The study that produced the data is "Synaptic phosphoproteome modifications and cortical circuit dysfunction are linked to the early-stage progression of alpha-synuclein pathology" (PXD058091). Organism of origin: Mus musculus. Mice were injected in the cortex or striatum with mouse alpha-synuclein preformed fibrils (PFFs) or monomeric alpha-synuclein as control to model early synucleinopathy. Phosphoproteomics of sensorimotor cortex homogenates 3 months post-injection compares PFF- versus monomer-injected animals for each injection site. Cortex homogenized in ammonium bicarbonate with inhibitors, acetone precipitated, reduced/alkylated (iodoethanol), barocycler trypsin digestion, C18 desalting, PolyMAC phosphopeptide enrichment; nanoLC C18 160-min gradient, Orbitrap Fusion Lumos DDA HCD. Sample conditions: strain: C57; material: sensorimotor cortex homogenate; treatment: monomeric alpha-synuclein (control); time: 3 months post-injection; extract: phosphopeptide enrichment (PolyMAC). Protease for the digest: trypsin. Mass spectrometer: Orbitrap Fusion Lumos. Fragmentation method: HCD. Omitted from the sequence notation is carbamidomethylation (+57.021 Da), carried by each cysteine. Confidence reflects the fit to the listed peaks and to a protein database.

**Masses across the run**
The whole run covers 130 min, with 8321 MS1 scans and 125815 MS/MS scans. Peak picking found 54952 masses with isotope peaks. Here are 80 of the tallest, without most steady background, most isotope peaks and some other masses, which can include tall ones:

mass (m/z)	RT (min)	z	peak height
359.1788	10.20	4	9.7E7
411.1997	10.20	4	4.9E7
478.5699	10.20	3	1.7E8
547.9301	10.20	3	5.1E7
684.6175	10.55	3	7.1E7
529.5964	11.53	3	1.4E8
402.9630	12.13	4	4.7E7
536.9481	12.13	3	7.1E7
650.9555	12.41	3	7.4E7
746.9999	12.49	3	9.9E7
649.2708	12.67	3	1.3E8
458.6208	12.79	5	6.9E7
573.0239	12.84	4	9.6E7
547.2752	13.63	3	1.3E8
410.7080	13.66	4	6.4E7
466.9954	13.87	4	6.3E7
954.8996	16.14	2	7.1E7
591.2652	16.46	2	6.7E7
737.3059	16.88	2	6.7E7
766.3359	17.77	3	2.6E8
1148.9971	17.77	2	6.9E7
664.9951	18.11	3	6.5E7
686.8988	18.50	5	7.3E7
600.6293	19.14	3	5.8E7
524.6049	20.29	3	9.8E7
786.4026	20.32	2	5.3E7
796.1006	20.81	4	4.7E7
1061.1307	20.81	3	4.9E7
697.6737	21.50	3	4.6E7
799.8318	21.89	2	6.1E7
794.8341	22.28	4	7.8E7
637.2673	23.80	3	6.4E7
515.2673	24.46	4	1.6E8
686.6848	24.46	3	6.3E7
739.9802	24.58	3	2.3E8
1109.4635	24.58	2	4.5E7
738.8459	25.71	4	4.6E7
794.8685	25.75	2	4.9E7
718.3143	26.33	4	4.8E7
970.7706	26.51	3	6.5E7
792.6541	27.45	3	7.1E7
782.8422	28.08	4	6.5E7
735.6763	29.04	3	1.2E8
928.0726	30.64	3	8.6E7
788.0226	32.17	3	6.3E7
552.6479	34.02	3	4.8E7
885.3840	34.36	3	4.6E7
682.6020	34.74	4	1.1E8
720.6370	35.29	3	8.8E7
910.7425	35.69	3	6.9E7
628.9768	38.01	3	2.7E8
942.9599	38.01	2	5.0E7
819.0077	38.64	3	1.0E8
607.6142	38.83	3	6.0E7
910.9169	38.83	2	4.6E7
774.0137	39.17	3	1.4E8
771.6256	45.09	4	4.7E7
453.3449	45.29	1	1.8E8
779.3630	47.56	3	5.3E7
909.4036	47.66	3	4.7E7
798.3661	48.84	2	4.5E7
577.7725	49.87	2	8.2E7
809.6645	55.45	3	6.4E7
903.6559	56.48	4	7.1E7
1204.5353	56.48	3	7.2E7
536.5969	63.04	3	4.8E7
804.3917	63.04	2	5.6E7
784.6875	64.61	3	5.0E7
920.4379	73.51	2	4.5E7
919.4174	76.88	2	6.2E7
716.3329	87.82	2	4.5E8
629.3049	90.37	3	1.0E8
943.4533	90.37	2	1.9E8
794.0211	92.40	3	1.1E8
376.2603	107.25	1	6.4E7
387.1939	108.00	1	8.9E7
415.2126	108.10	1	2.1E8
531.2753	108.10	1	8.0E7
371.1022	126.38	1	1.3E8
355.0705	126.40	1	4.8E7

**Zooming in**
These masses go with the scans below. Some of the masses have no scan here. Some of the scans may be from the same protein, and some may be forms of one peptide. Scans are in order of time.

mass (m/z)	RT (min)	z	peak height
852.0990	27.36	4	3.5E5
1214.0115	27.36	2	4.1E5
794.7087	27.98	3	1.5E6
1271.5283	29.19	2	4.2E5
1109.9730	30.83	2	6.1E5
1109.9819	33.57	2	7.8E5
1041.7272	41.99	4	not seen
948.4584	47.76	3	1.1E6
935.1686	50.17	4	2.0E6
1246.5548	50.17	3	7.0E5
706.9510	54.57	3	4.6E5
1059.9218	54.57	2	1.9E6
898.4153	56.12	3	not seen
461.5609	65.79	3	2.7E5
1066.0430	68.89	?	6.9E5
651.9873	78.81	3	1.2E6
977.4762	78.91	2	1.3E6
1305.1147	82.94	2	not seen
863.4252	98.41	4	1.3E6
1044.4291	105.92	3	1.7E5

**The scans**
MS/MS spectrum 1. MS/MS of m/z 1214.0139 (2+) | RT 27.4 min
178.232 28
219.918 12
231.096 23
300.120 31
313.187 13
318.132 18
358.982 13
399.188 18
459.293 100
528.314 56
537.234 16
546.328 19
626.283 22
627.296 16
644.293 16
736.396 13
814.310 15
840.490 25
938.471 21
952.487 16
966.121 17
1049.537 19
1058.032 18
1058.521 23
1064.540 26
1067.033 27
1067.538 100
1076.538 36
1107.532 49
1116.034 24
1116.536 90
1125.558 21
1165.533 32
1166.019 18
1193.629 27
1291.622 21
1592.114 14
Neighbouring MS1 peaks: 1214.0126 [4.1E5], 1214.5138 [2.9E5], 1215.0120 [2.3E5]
Suggested sequence: TESVTSGPLS[Phospho]PEGS[Phospho]PSKS[Phospho]PSKK
ID confidence: unlikely
Also possible: TESVTS[Phospho]GPLSPEGS[Phospho]PSKS[Phospho]PSKK (unlikely); TESVT[Phospho]SGPLSPEGS[Phospho]PSKS[Phospho]PSKK (unlikely)
Fragment assignments for the leading candidate:
y(4)+	459.293
y(5)+	626.283
y(8)+	938.471
b(2)+	231.096
b(3)+	318.132
y(5)-H3PO4+	528.314
y(8)-H3PO4+	840.490
b(3)-H2O+	300.120
b(4)-H2O+	399.188
b(7)-H2O+	644.293
int. PSK	313.187

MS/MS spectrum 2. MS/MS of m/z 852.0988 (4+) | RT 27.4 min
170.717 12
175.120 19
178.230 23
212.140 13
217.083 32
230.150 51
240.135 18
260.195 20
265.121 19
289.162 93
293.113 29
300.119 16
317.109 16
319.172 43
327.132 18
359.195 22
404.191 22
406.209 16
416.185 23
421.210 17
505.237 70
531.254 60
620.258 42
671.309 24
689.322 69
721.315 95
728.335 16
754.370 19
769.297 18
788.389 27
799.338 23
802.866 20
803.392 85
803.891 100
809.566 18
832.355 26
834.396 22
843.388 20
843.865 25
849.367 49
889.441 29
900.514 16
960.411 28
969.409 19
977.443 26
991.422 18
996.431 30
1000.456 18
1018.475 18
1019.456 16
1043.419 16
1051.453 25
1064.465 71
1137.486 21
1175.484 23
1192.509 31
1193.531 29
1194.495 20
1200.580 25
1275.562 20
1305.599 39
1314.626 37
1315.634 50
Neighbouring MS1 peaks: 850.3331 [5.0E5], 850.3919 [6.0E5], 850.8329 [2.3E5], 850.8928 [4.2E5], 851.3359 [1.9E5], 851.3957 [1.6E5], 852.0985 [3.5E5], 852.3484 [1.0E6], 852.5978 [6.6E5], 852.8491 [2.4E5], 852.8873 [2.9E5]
Suggested sequence: TKEYVS[Phospho]NDATQS[Phospho]DDEEKLQSQQTDTDGGR
ID confidence: unlikely
Also possible: TKEYVS[Phospho]NDAT[Phospho]QSDDEEKLQSQQTDTDGGR (unlikely); TKEY[Phospho]VS[Phospho]NDATQSDDEEKLQSQQTDTDGGR (unlikely); TKEYVSNDAT[Phospho]QS[Phospho]DDEEKLQSQQTDTDGGR (unlikely)
Fragment assignments for the leading candidate:
y(1)+	175.120
y(3)+	289.162
y(4)+	404.191
y(5)+	505.237
y(6)+	620.258
y(7)+	721.315
y(8)+	849.367
y(9)+	977.443
y(10)+	1064.465
y(11)+	1192.509
y(12)+	1305.599
b(2)+	230.150
b(3)+	359.195
y(8)-NH3+	832.355
y(8)-H2O++	416.185
y(9)-NH3+	960.411
y(11)-NH3+	1175.484
b(2)-H2O+	212.140
int. KEY	421.210

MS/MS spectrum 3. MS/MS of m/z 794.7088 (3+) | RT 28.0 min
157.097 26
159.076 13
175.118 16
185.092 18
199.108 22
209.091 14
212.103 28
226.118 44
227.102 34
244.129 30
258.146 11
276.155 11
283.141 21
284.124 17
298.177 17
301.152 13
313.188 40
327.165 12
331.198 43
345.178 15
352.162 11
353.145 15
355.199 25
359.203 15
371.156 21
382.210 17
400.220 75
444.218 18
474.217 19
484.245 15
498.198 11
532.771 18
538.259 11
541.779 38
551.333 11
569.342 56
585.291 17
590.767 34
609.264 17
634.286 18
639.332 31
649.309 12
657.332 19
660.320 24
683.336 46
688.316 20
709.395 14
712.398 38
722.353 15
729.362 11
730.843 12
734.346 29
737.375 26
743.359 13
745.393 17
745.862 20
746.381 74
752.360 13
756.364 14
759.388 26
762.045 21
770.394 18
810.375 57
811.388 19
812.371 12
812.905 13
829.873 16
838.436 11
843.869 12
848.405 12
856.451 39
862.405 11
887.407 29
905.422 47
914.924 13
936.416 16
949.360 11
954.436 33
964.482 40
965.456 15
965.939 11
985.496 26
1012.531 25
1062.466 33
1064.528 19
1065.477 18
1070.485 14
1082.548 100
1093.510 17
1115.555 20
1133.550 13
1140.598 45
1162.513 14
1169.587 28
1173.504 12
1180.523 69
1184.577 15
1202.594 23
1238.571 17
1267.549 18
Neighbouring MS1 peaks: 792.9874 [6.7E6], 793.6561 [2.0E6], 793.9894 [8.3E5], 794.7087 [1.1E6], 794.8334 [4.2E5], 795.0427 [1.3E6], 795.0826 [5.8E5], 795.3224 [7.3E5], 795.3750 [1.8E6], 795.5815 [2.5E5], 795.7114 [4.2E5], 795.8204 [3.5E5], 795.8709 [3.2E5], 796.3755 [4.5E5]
Suggested sequence: DKTESVTSGPLSPEGSPSKS[Phospho]PSK
ID confidence: likely
Also possible: DKTESVTSGPLSPEGSPSKSPS[Phospho]K (unlikely)
Fragment assignments for the leading candidate:
y(3)+	331.198
y(4)+	498.198
y(7)+	810.375
y(9)+	954.436
y(11)+	1180.523
y(11)++	590.767
y(12)+	1267.549
y(12)++	634.286
y(16)++	811.388
y(22)+++	756.364
b(2)+	244.129
b(3)+	345.178
b(4)+	474.217
b(6)+	660.320
b(8)+	848.405
b(9)+	905.422
b(11)+	1115.555
b(12)+	1202.594
b(15)++	743.359
y(3)-H2O+	313.188
y(3)-H2O++	157.097
y(4)-H3PO4+	400.220
y(5)-NH3+	609.264
y(7)-H3PO4+	712.398
y(9)-H3PO4+	856.451
y(9)-H2O+	936.416
y(10)-H3PO4+	985.496
y(10)-H2O+	1065.477
y(11)-H3PO4+	1082.548
y(11)-H2O+	1162.513
y(11)-H3PO4++	541.779
y(12)-H3PO4+	1169.587
y(12)-H3PO4++	585.291
y(14)-NH3++	730.843
y(17)-H3PO4++	812.905
b(2)-H2O+	226.118
b(2)-NH3+	227.102
b(3)-H2O+	327.165
b(9)-H2O+	887.407
b(9)-H2O++	444.218
b(12)-H2O+	1184.577
b(15)-H2O++	734.346
precursor-H3PO4+++	762.045
int. SP	185.092
int. PEG	284.124
int. PLS	298.177
int. SGPL	355.199
int. SPEG	371.156

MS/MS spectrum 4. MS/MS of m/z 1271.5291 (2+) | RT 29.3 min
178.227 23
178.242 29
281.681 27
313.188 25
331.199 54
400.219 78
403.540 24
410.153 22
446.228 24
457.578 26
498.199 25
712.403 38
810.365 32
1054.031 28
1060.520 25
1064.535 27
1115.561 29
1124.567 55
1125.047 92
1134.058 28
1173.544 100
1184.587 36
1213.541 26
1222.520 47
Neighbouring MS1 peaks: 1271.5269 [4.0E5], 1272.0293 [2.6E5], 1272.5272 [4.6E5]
Suggested sequence: DKTESVTSGPLS[Phospho]PEGS[Phospho]PSKS[Phospho]PSK
ID confidence: possible
Also possible: none in contention
Fragment assignments:
y(3)+	331.199
y(4)+	498.199
y(7)+	810.365
b(11)+	1115.561
y(3)-H2O+	313.188
y(4)-H3PO4+	400.219
y(7)-H3PO4+	712.403
b(12)-H3PO4+	1184.587
precursor-H3PO4++	1222.520

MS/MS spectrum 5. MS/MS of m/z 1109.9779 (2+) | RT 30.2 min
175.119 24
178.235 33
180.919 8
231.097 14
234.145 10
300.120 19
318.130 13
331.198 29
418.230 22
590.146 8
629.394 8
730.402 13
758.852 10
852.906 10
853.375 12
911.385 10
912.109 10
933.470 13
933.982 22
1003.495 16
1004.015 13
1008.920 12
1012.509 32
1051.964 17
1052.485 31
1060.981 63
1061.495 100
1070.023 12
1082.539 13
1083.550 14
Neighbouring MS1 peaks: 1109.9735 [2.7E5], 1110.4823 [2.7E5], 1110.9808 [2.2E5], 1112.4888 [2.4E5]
Suggested sequence: TESVTSGPLS[Phospho]PEGS[Phospho]PSKSPSK
ID confidence: likely
Also possible: TESVTS[Phospho]GPLSPEGS[Phospho]PSKSPSK (unlikely)
Fragment assignments for the leading candidate:
y(2)+	234.145
y(3)+	331.198
y(4)+	418.230
b(2)+	231.097
b(3)+	318.130
y(11)-H3PO4+	1082.539
y(15)-H3PO4++	758.852
b(3)-H2O+	300.120
y(11)-H3PO4+ iso1	1083.550

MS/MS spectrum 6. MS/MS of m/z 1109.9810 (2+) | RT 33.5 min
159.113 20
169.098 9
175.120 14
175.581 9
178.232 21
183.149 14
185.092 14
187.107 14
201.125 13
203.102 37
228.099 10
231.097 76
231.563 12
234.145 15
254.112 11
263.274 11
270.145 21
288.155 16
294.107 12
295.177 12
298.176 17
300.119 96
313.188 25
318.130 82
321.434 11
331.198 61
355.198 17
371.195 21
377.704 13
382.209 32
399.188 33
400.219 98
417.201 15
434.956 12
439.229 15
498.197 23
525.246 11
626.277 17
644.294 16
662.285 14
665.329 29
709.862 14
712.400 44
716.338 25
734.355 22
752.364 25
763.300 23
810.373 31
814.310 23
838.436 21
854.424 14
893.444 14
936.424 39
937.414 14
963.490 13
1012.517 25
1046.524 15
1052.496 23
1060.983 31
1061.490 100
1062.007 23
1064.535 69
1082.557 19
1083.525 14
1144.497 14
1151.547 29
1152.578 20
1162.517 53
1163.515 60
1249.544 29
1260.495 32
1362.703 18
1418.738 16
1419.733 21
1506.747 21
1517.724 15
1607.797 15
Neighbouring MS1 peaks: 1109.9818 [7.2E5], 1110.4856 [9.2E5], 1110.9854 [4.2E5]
Suggested sequence: TESVTSGPLSPEGS[Phospho]PSKS[Phospho]PSK
ID confidence: confident
Also possible: none in contention
Fragment assignments:
y(2)+	234.145
y(3)+	331.198
y(4)+	498.197
y(7)+	810.373
y(11)+	1260.495
b(2)+	231.097
b(3)+	318.130
b(4)+	417.201
y(3)-H2O+	313.188
y(4)-H3PO4+	400.219
y(7)-H3PO4+	712.400
y(9)-H3PO4+	936.424
y(11)-H3PO4+	1162.517
y(12)-H3PO4+	1249.544
b(3)-H2O+	300.119
b(4)-H2O+	399.188
b(7)-H2O+	644.294
b(9)-H2O+	854.424
a(2)+	203.102
precursor-H3PO4++	1060.983
int. SV-CO	159.113
int. SV-H2O	169.098
int. SP	185.092
int. SV	187.107
int. VT	201.125
int. SVT-H2O	270.145
int. SVT	288.155
int. PLS	298.176
int. SGPL	355.198
y(11)-H3PO4+ iso1	1163.515

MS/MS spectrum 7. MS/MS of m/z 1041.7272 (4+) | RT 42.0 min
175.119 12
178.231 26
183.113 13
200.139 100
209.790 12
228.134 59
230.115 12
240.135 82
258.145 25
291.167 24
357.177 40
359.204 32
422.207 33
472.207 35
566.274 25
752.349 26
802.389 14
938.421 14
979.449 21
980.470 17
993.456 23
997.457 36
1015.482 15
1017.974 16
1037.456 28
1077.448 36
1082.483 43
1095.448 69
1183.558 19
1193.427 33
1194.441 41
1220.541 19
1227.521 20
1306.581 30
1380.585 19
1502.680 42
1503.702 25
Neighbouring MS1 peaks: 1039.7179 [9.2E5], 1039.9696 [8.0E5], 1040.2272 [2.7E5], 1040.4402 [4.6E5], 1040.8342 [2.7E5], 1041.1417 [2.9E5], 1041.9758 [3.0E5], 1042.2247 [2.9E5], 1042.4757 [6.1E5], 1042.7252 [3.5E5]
Suggested sequence: NIEKPTGTDPAGRDS[Phospho]PIQSCQDLTPVSHSQSETQMGSK
ID confidence: unlikely
Also possible: NIEKPTGT[Phospho]DPAGRDSPIQSCQDLTPVSHSQSETQMGSK (unlikely); NIEKPT[Phospho]GTDPAGRDSPIQSCQDLTPVSHSQSETQMGSK (unlikely)
Fragment assignments for the leading candidate:
y(3)+	291.167
y(4)+	422.207
y(10)+	1082.483
y(12)+	1306.581
y(14)+	1502.680
y(18)++	980.470
b(2)+	228.134
b(3)+	357.177
b(18)++	979.449
a(2)+	200.139
precursor-NH3++++	1037.456
int. PTGTD	472.207

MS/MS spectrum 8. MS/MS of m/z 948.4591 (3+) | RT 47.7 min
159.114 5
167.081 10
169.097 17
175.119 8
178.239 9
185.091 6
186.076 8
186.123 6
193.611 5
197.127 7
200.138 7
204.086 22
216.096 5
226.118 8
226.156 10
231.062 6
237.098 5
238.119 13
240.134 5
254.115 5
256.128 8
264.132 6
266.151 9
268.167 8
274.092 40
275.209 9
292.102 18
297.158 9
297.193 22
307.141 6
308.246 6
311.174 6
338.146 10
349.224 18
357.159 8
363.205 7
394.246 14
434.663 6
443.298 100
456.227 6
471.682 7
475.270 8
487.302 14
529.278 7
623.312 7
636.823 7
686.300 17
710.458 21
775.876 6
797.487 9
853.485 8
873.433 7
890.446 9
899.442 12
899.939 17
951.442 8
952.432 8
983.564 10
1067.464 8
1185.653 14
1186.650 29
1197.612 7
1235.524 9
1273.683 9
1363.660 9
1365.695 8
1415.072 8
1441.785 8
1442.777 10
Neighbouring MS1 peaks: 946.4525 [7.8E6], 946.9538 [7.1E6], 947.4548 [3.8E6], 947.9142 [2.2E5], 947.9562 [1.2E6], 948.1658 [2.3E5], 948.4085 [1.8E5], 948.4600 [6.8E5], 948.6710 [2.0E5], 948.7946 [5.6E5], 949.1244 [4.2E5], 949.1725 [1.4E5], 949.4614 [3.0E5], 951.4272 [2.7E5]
Suggested sequence: KPPAPPS[Phospho]PVQSQS[Phospho]PSTNWSPAVPAKK
ID confidence: possible
Also possible: KPPAPPS[Phospho]PVQS[Phospho]QSPSTNWSPAVPAKK (unlikely); KPPAPPSPVQS[Phospho]QS[Phospho]PSTNWSPAVPAKK (unlikely); KPPAPPS[Phospho]PVQSQSPS[Phospho]TNWSPAVPAKK (unlikely)
Fragment assignments for the leading candidate:
y(2)+	275.209
y(4)+	443.298
y(7)+	710.458
y(8)+	797.487
y(9)+	983.564
b(2)+	226.156
b(4)+	394.246
b(19)++	1067.464
int. SPA-H2O	238.119
int. SPA	256.128
int. PPA	266.151
int. PAV	268.167
int. PAK	297.193
int. PPAP	363.205

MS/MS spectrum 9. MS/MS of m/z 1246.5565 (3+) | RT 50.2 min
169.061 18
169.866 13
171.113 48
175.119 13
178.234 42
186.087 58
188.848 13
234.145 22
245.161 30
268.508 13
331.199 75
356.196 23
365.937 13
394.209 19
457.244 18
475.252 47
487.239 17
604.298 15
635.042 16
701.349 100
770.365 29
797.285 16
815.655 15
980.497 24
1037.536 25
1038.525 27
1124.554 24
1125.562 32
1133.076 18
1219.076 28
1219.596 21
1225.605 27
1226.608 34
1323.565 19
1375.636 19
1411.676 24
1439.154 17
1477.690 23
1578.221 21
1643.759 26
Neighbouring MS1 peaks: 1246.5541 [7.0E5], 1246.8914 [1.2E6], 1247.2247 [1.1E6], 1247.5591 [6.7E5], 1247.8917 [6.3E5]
Suggested sequence: GLGQMTTNADTDGDSYKDKTESVTSGPLS[Phospho]PEGSPSK
ID confidence: probable
Also possible: none in contention
Fragment assignments:
y(2)+	234.145
y(3)+	331.199
y(5)+	475.252
y(6)+	604.298
y(7)+	701.349
y(13)+	1323.565
b(2)+	171.113
b(4)+	356.196
b(5)+	487.239
y(5)-H2O+	457.244
y(8)-H3PO4+	770.365
y(10)-H3PO4+	980.497
y(11)-H3PO4+	1037.536
y(12)-H3PO4+	1124.554
y(13)-H3PO4+	1225.605
int. GQ	186.087
y(12)-H3PO4+ iso1	1125.562
y(13)-H3PO4+ iso1	1226.608

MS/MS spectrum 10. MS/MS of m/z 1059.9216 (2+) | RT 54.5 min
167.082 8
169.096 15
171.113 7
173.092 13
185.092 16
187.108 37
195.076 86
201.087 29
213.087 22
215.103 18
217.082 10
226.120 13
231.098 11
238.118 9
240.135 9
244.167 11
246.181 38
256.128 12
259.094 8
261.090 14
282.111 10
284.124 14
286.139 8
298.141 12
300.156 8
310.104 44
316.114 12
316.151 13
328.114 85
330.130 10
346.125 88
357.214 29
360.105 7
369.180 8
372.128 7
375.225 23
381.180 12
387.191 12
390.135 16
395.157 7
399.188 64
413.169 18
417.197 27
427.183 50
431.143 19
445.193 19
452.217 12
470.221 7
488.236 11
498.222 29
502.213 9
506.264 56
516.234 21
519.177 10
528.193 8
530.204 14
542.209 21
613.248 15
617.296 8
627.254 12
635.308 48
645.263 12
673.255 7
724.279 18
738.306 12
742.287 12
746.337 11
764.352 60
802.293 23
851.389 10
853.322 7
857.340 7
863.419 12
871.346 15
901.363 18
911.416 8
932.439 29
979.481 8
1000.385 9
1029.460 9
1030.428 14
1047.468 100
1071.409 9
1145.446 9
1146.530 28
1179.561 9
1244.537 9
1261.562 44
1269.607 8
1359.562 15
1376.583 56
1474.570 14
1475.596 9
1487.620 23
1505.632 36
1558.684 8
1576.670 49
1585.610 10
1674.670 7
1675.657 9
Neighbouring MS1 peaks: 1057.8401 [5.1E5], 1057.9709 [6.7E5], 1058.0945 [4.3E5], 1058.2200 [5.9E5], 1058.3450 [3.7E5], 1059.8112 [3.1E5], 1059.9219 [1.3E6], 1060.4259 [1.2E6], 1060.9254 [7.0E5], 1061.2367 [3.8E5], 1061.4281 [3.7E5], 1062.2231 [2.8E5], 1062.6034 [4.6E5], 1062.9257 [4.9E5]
Suggested sequence: ETDVAEDDVDS[Phospho]VEEMEVK
ID confidence: confident
Also possible: none in contention
Fragment assignments:
y(2)+	246.181
y(3)+	375.225
y(4)+	506.264
y(5)+	635.308
y(6)+	764.352
y(7)+	863.419
y(8)+	1030.428
y(9)+	1145.446
y(12)+	1474.570
b(2)+	231.098
b(3)+	346.125
b(4)+	445.193
b(5)+	516.234
y(3)-H2O+	357.214
y(5)-H2O+	617.296
y(6)-H2O+	746.337
y(8)-H3PO4+	932.439
y(9)-H3PO4+	1047.468
y(10)-H3PO4+	1146.530
y(11)-H3PO4+	1261.562
y(12)-H3PO4+	1376.583
y(13)-H3PO4+	1505.632
y(13)-H2O+	1585.610
y(14)-H3PO4+	1576.670
b(2)-H2O+	213.087
b(3)-H2O+	328.114
b(4)-H2O+	427.183
b(5)-H2O+	498.222
b(7)-H2O+	742.287
b(10)-H2O+	1071.409
a(4)+	417.197
a(5)+	488.236
int. VA	171.113
int. AE-CO	173.092
int. DV-CO	187.108
int. AE	201.087
int. DV	215.103
int. TD	217.082
int. EE	259.094
int. EM	261.090
int. DVA	286.139
int. TDV-H2O	298.141
int. VAE	300.156
int. AED	316.114
int. TDV	316.151
int. DDV	330.130
int. EDD	360.105
int. TDVA	387.191
int. EEM	390.135
int. AEDD	431.143
int. EEME	519.177

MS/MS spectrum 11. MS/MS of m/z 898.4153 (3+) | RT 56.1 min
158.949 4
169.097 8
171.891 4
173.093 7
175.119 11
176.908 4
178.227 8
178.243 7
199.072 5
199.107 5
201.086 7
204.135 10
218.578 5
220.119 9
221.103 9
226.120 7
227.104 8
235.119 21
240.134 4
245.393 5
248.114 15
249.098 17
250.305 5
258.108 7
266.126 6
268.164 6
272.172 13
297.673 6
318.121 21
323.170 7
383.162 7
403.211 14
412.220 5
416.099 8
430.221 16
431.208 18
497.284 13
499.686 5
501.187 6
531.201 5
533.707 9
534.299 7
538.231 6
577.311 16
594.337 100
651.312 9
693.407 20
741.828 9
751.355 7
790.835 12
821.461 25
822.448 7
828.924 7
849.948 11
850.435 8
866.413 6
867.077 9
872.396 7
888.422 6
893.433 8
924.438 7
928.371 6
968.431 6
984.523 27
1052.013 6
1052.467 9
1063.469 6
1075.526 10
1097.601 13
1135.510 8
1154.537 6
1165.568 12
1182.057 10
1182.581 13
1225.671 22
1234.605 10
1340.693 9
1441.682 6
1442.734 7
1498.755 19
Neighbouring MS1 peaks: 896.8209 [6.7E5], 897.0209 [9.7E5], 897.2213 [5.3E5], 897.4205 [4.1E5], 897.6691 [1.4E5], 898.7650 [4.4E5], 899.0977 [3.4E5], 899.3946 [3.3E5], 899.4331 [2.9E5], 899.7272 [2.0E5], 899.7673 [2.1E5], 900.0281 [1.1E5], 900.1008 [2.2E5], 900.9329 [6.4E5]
Suggested sequence: ISETSAMCVRKSY[Phospho]SPASGPPFSPR at M+1
ID confidence: unlikely
Also possible: ISETSAMCVRKSYS[Phospho]PASGPPFSPR at M+1 (unlikely); ISETSAMCVRKSYSPASGPPFS[Phospho]PR at M+1 (unlikely)
Fragment assignments for the leading candidate:
y(1)+	175.119
y(2)+	272.172
y(18)++	1052.467
y(21)++	1182.057
b(4)+	431.208
b(10)+	1135.510
b(17)++	968.431

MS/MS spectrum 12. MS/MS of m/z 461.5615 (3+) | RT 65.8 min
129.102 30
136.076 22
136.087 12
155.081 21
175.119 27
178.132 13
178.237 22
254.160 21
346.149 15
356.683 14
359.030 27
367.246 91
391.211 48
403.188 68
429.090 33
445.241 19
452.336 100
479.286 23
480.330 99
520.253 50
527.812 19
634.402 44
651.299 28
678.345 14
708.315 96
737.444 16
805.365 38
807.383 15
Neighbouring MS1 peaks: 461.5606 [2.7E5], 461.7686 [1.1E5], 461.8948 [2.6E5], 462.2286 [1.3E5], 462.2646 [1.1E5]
Suggested sequence: RPIIPGMEFS[Phospho]R
ID confidence: confident
Also possible: none in contention
Fragment assignments:
y(1)+	175.119
b(2)+	254.160
b(3)+	367.246
b(4)+	480.330
b(6)+	634.402
y(3)-H3PO4+	391.211
y(4)-H3PO4+	520.253
y(5)-H3PO4+	651.299
y(6)-H3PO4+	708.315
y(7)-H3PO4+	805.365
y(7)-H3PO4++	403.188
a(4)+	452.336
int. PG	155.081

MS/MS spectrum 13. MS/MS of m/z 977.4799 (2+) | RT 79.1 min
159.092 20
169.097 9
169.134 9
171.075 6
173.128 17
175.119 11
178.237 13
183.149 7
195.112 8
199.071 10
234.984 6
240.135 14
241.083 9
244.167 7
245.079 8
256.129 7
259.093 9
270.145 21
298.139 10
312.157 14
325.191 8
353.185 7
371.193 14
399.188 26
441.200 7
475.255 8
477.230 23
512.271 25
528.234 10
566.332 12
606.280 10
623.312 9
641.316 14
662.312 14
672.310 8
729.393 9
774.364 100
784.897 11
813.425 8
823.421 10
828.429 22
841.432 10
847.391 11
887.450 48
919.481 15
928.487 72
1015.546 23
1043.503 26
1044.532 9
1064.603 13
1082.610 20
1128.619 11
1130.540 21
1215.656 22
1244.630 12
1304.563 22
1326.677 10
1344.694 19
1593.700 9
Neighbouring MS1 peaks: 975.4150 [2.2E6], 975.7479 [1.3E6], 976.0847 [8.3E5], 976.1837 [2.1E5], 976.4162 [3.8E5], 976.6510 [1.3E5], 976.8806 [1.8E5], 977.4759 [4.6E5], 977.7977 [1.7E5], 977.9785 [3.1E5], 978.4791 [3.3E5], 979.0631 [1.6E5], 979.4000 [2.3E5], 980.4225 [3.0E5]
Suggested sequence: SLS[Phospho]ELESLKLPAESNEK
ID confidence: probable
Also possible: S[Phospho]LSELESLKLPAESNEK (unlikely)
Fragment assignments for the leading candidate:
y(4)+	477.230
y(5)+	606.280
y(7)+	774.364
y(8)+	887.450
y(9)+	1015.546
y(10)+	1128.619
y(11)+	1215.656
y(12)+	1344.694
y(13)++	729.393
y(12)-H2O+	1326.677
y(14)-H2O++	784.897
y(15)-H3PO4++	828.429
b(3)-H3PO4+	270.145
b(4)-H3PO4+	399.188
b(5)-H3PO4+	512.271
b(6)-H3PO4+	641.316
b(8)-H3PO4+	841.432
b(10)-H3PO4+	1082.610
a(2)+	173.128
precursor-H3PO4++	928.487
int. PA	169.097
int. PAE	298.139

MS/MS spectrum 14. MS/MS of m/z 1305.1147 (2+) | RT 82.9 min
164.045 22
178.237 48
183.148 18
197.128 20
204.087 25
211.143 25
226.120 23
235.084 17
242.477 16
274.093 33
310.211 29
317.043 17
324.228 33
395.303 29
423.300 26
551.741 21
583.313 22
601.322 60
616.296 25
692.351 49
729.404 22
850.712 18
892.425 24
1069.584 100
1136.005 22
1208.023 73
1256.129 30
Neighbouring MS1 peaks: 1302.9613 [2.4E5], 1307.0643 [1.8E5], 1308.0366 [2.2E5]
Suggested sequence: VPLLFSDEEDS[Phospho]EVPSGVKPEDLK
ID confidence: possible
Also possible: VPLLFS[Phospho]DEEDSEVPSGVKPEDLK (unlikely)
Fragment assignments for the leading candidate:
y(5)+	601.322
y(6)+	729.404
y(10)+	1069.584
b(2)+	197.128
b(3)+	310.211
b(4)+	423.300
y(5)-H2O+	583.313
a(4)+	395.303
precursor-H3PO4++	1256.129
int. PLL	324.228

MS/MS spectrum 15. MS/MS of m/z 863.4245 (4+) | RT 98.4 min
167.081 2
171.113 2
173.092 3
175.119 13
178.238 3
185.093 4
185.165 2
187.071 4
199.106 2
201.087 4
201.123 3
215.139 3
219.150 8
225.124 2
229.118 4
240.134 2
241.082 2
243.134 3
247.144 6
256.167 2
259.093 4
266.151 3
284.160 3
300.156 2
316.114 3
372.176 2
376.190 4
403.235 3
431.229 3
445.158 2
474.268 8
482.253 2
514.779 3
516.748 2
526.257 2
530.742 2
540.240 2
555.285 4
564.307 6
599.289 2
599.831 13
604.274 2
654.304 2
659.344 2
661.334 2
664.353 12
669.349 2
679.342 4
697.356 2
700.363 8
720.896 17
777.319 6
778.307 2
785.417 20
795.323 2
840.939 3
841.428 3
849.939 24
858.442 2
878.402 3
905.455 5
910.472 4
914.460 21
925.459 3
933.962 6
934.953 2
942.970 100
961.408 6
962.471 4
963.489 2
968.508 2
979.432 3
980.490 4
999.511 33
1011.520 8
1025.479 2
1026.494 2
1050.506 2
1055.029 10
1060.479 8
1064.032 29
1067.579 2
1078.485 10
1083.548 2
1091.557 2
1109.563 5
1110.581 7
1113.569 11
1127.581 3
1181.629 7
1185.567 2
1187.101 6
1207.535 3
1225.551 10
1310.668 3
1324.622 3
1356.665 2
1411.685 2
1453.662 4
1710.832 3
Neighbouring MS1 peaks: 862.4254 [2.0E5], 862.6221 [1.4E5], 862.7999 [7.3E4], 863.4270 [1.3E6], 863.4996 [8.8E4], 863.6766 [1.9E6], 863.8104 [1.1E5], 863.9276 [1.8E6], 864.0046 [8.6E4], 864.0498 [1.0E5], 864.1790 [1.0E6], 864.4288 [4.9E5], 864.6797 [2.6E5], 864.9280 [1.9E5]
Suggested sequence: AEKTS[Phospho]PTPSVFVELGEEELEAVTARPEAVER
ID confidence: likely
Also possible: AEKT[Phospho]SPTPSVFVELGEEELEAVTARPEAVER (unlikely); AEKTSPT[Phospho]PSVFVELGEEELEAVTARPEAVER (unlikely)
Fragment assignments for the leading candidate:
y(1)+	175.119
y(3)+	403.235
y(4)+	474.268
y(6)+	700.363
y(9)++	514.779
y(10)++	564.307
y(11)++	599.831
y(12)++	664.353
y(13)++	720.896
y(14)++	785.417
y(15)++	849.939
y(16)++	914.460
y(17)++	942.970
y(18)++	999.511
y(19)++	1064.032
y(20)++	1113.569
y(21)++	1187.101
b(2)+	201.087
b(7)+	795.323
b(10)+	1078.485
b(11)+	1225.551
b(12)+	1324.622
b(13)+	1453.662
y(8)-NH3+	910.472
y(9)-NH3+	1011.520
y(11)-NH3+	1181.629
y(12)-NH3+	1310.668
y(15)-H2O++	840.939
y(15)-NH3++	841.428
y(16)-H2O++	905.455
y(17)-H2O++	933.962
y(19)-H2O++	1055.029
b(7)-H3PO4+	697.356
b(7)-H2O+	777.319
b(7)-NH3+	778.307
b(9)-H2O+	961.408
b(10)-H2O+	1060.479
b(10)-H2O++	530.742
b(11)-H3PO4+	1127.581
b(11)-H2O+	1207.535
b(11)-H2O++	604.274
b(12)-NH3++	654.304
a(2)+	173.092
int. PS-H2O	167.081
int. LG	171.113
int. PS	185.093
int. GE	187.071
int. PT	199.106
int. VT	201.123
int. EL-CO	215.139
int. VF-CO	219.150
int. EL-H2O	225.124
int. VE	229.118
int. EE-H2O	241.082
int. EL	243.134
int. VF	247.144
int. EE	259.093
int. PSV-H2O	266.151
int. PSV	284.160
int. ELG	300.156
int. GEE	316.114
int. EEL	372.176
int. FVE	376.190
int. PSVF	431.229
int. GEEE	445.158
int. PSVFVE	659.344

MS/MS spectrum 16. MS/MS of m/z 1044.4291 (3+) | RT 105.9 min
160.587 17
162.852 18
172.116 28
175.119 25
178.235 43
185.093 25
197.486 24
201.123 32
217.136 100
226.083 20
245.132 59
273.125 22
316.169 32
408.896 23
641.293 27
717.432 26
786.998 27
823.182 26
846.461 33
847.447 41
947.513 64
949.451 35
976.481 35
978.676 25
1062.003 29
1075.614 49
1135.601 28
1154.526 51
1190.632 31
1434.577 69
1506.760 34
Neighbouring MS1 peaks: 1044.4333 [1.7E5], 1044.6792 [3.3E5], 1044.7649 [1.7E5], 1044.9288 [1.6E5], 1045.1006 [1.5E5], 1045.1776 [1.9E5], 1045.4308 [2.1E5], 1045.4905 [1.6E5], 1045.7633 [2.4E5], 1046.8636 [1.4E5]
Suggested sequence: MLAES[Phospho]DDS[Phospho]GDEESVSQTDKTELQSTLR
ID confidence: possible
Also possible: MLAESDDS[Phospho]GDEES[Phospho]VSQTDKTELQSTLR (unlikely); MLAES[Phospho]DDSGDEES[Phospho]VSQTDKTELQSTLR (unlikely)
Fragment assignments for the leading candidate:
y(1)+	175.119
y(6)+	717.432
y(7)+	846.461
y(8)+	947.513
y(9)+	1075.614
y(10)+	1190.632
y(13)+	1506.760
y(19)++	1062.003
b(2)+	245.132
b(3)+	316.169
a(2)+	217.136

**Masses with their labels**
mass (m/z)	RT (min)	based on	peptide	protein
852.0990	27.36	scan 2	TKEYVS[Phospho]NDATQS[Phospho]DDEEKLQSQQTDTDGGR (only a guess)	Wdr44, if the peptide is right
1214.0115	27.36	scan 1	TESVTSGPLS[Phospho]PEGS[Phospho]PSKS[Phospho]PSKK (only a guess)	Add2, if the peptide is right
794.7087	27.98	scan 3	DKTESVTSGPLSPEGSPSKS[Phospho]PSK (site uncertain)	Add2
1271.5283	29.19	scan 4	DKTESVTSGPLS[Phospho]PEGS[Phospho]PSKS[Phospho]PSK (only a guess)	Add2, if the peptide is right
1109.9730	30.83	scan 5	TESVTSGPLS[Phospho]PEGS[Phospho]PSKSPSK (uncertain)	Add2, if the peptide is right
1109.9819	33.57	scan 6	TESVTSGPLSPEGS[Phospho]PSKS[Phospho]PSK	Add2
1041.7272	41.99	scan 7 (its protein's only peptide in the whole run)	NIEKPTGTDPAGRDS[Phospho]PIQSCQDLTPVSHSQSETQMGSK (only a guess)	Dcc, if the peptide is right (rests on one peptide)
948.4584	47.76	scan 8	KPPAPPS[Phospho]PVQSQS[Phospho]PSTNWSPAVPAKK (only a guess)	Srrm1, if the peptide is right
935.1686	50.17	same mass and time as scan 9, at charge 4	GLGQMTTNADTDGDSYKDKTESVTSGPLS[Phospho]PEGSPSK	Add2
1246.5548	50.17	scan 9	GLGQMTTNADTDGDSYKDKTESVTSGPLS[Phospho]PEGSPSK	Add2
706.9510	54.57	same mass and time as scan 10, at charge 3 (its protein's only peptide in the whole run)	ETDVAEDDVDS[Phospho]VEEMEVK	Tsr2 (rests on one peptide)
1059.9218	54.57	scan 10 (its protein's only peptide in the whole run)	ETDVAEDDVDS[Phospho]VEEMEVK	Tsr2 (rests on one peptide)
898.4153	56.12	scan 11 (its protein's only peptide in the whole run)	ISETSAMCVRKSY[Phospho]SPASGPPFSPR at M+1 (only a guess)	Sycp2, if the peptide is right (rests on one peptide)
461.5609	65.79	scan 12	RPIIPGMEFS[Phospho]R	S1pr1
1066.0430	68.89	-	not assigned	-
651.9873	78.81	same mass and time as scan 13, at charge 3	SLS[Phospho]ELESLKLPAESNEK (site uncertain)	Osbp
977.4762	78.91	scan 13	SLS[Phospho]ELESLKLPAESNEK (site uncertain)	Osbp
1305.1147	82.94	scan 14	VPLLFSDEEDS[Phospho]EVPSGVKPEDLK (site uncertain)	Washc2
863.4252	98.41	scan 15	AEKTS[Phospho]PTPSVFVELGEEELEAVTARPEAVER (site uncertain)	Bcl2l13
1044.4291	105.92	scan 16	MLAES[Phospho]DDS[Phospho]GDEESVSQTDKTELQSTLR (uncertain)	Osbp, if the peptide is right

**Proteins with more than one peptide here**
- Scans 3, 6 and 9: 3 peptides of Beta-adducin (Add2, Q9QYB8). These scans cover residues 664-703 of its 725 residues. Scans 1, 4 and 5 may belong here too.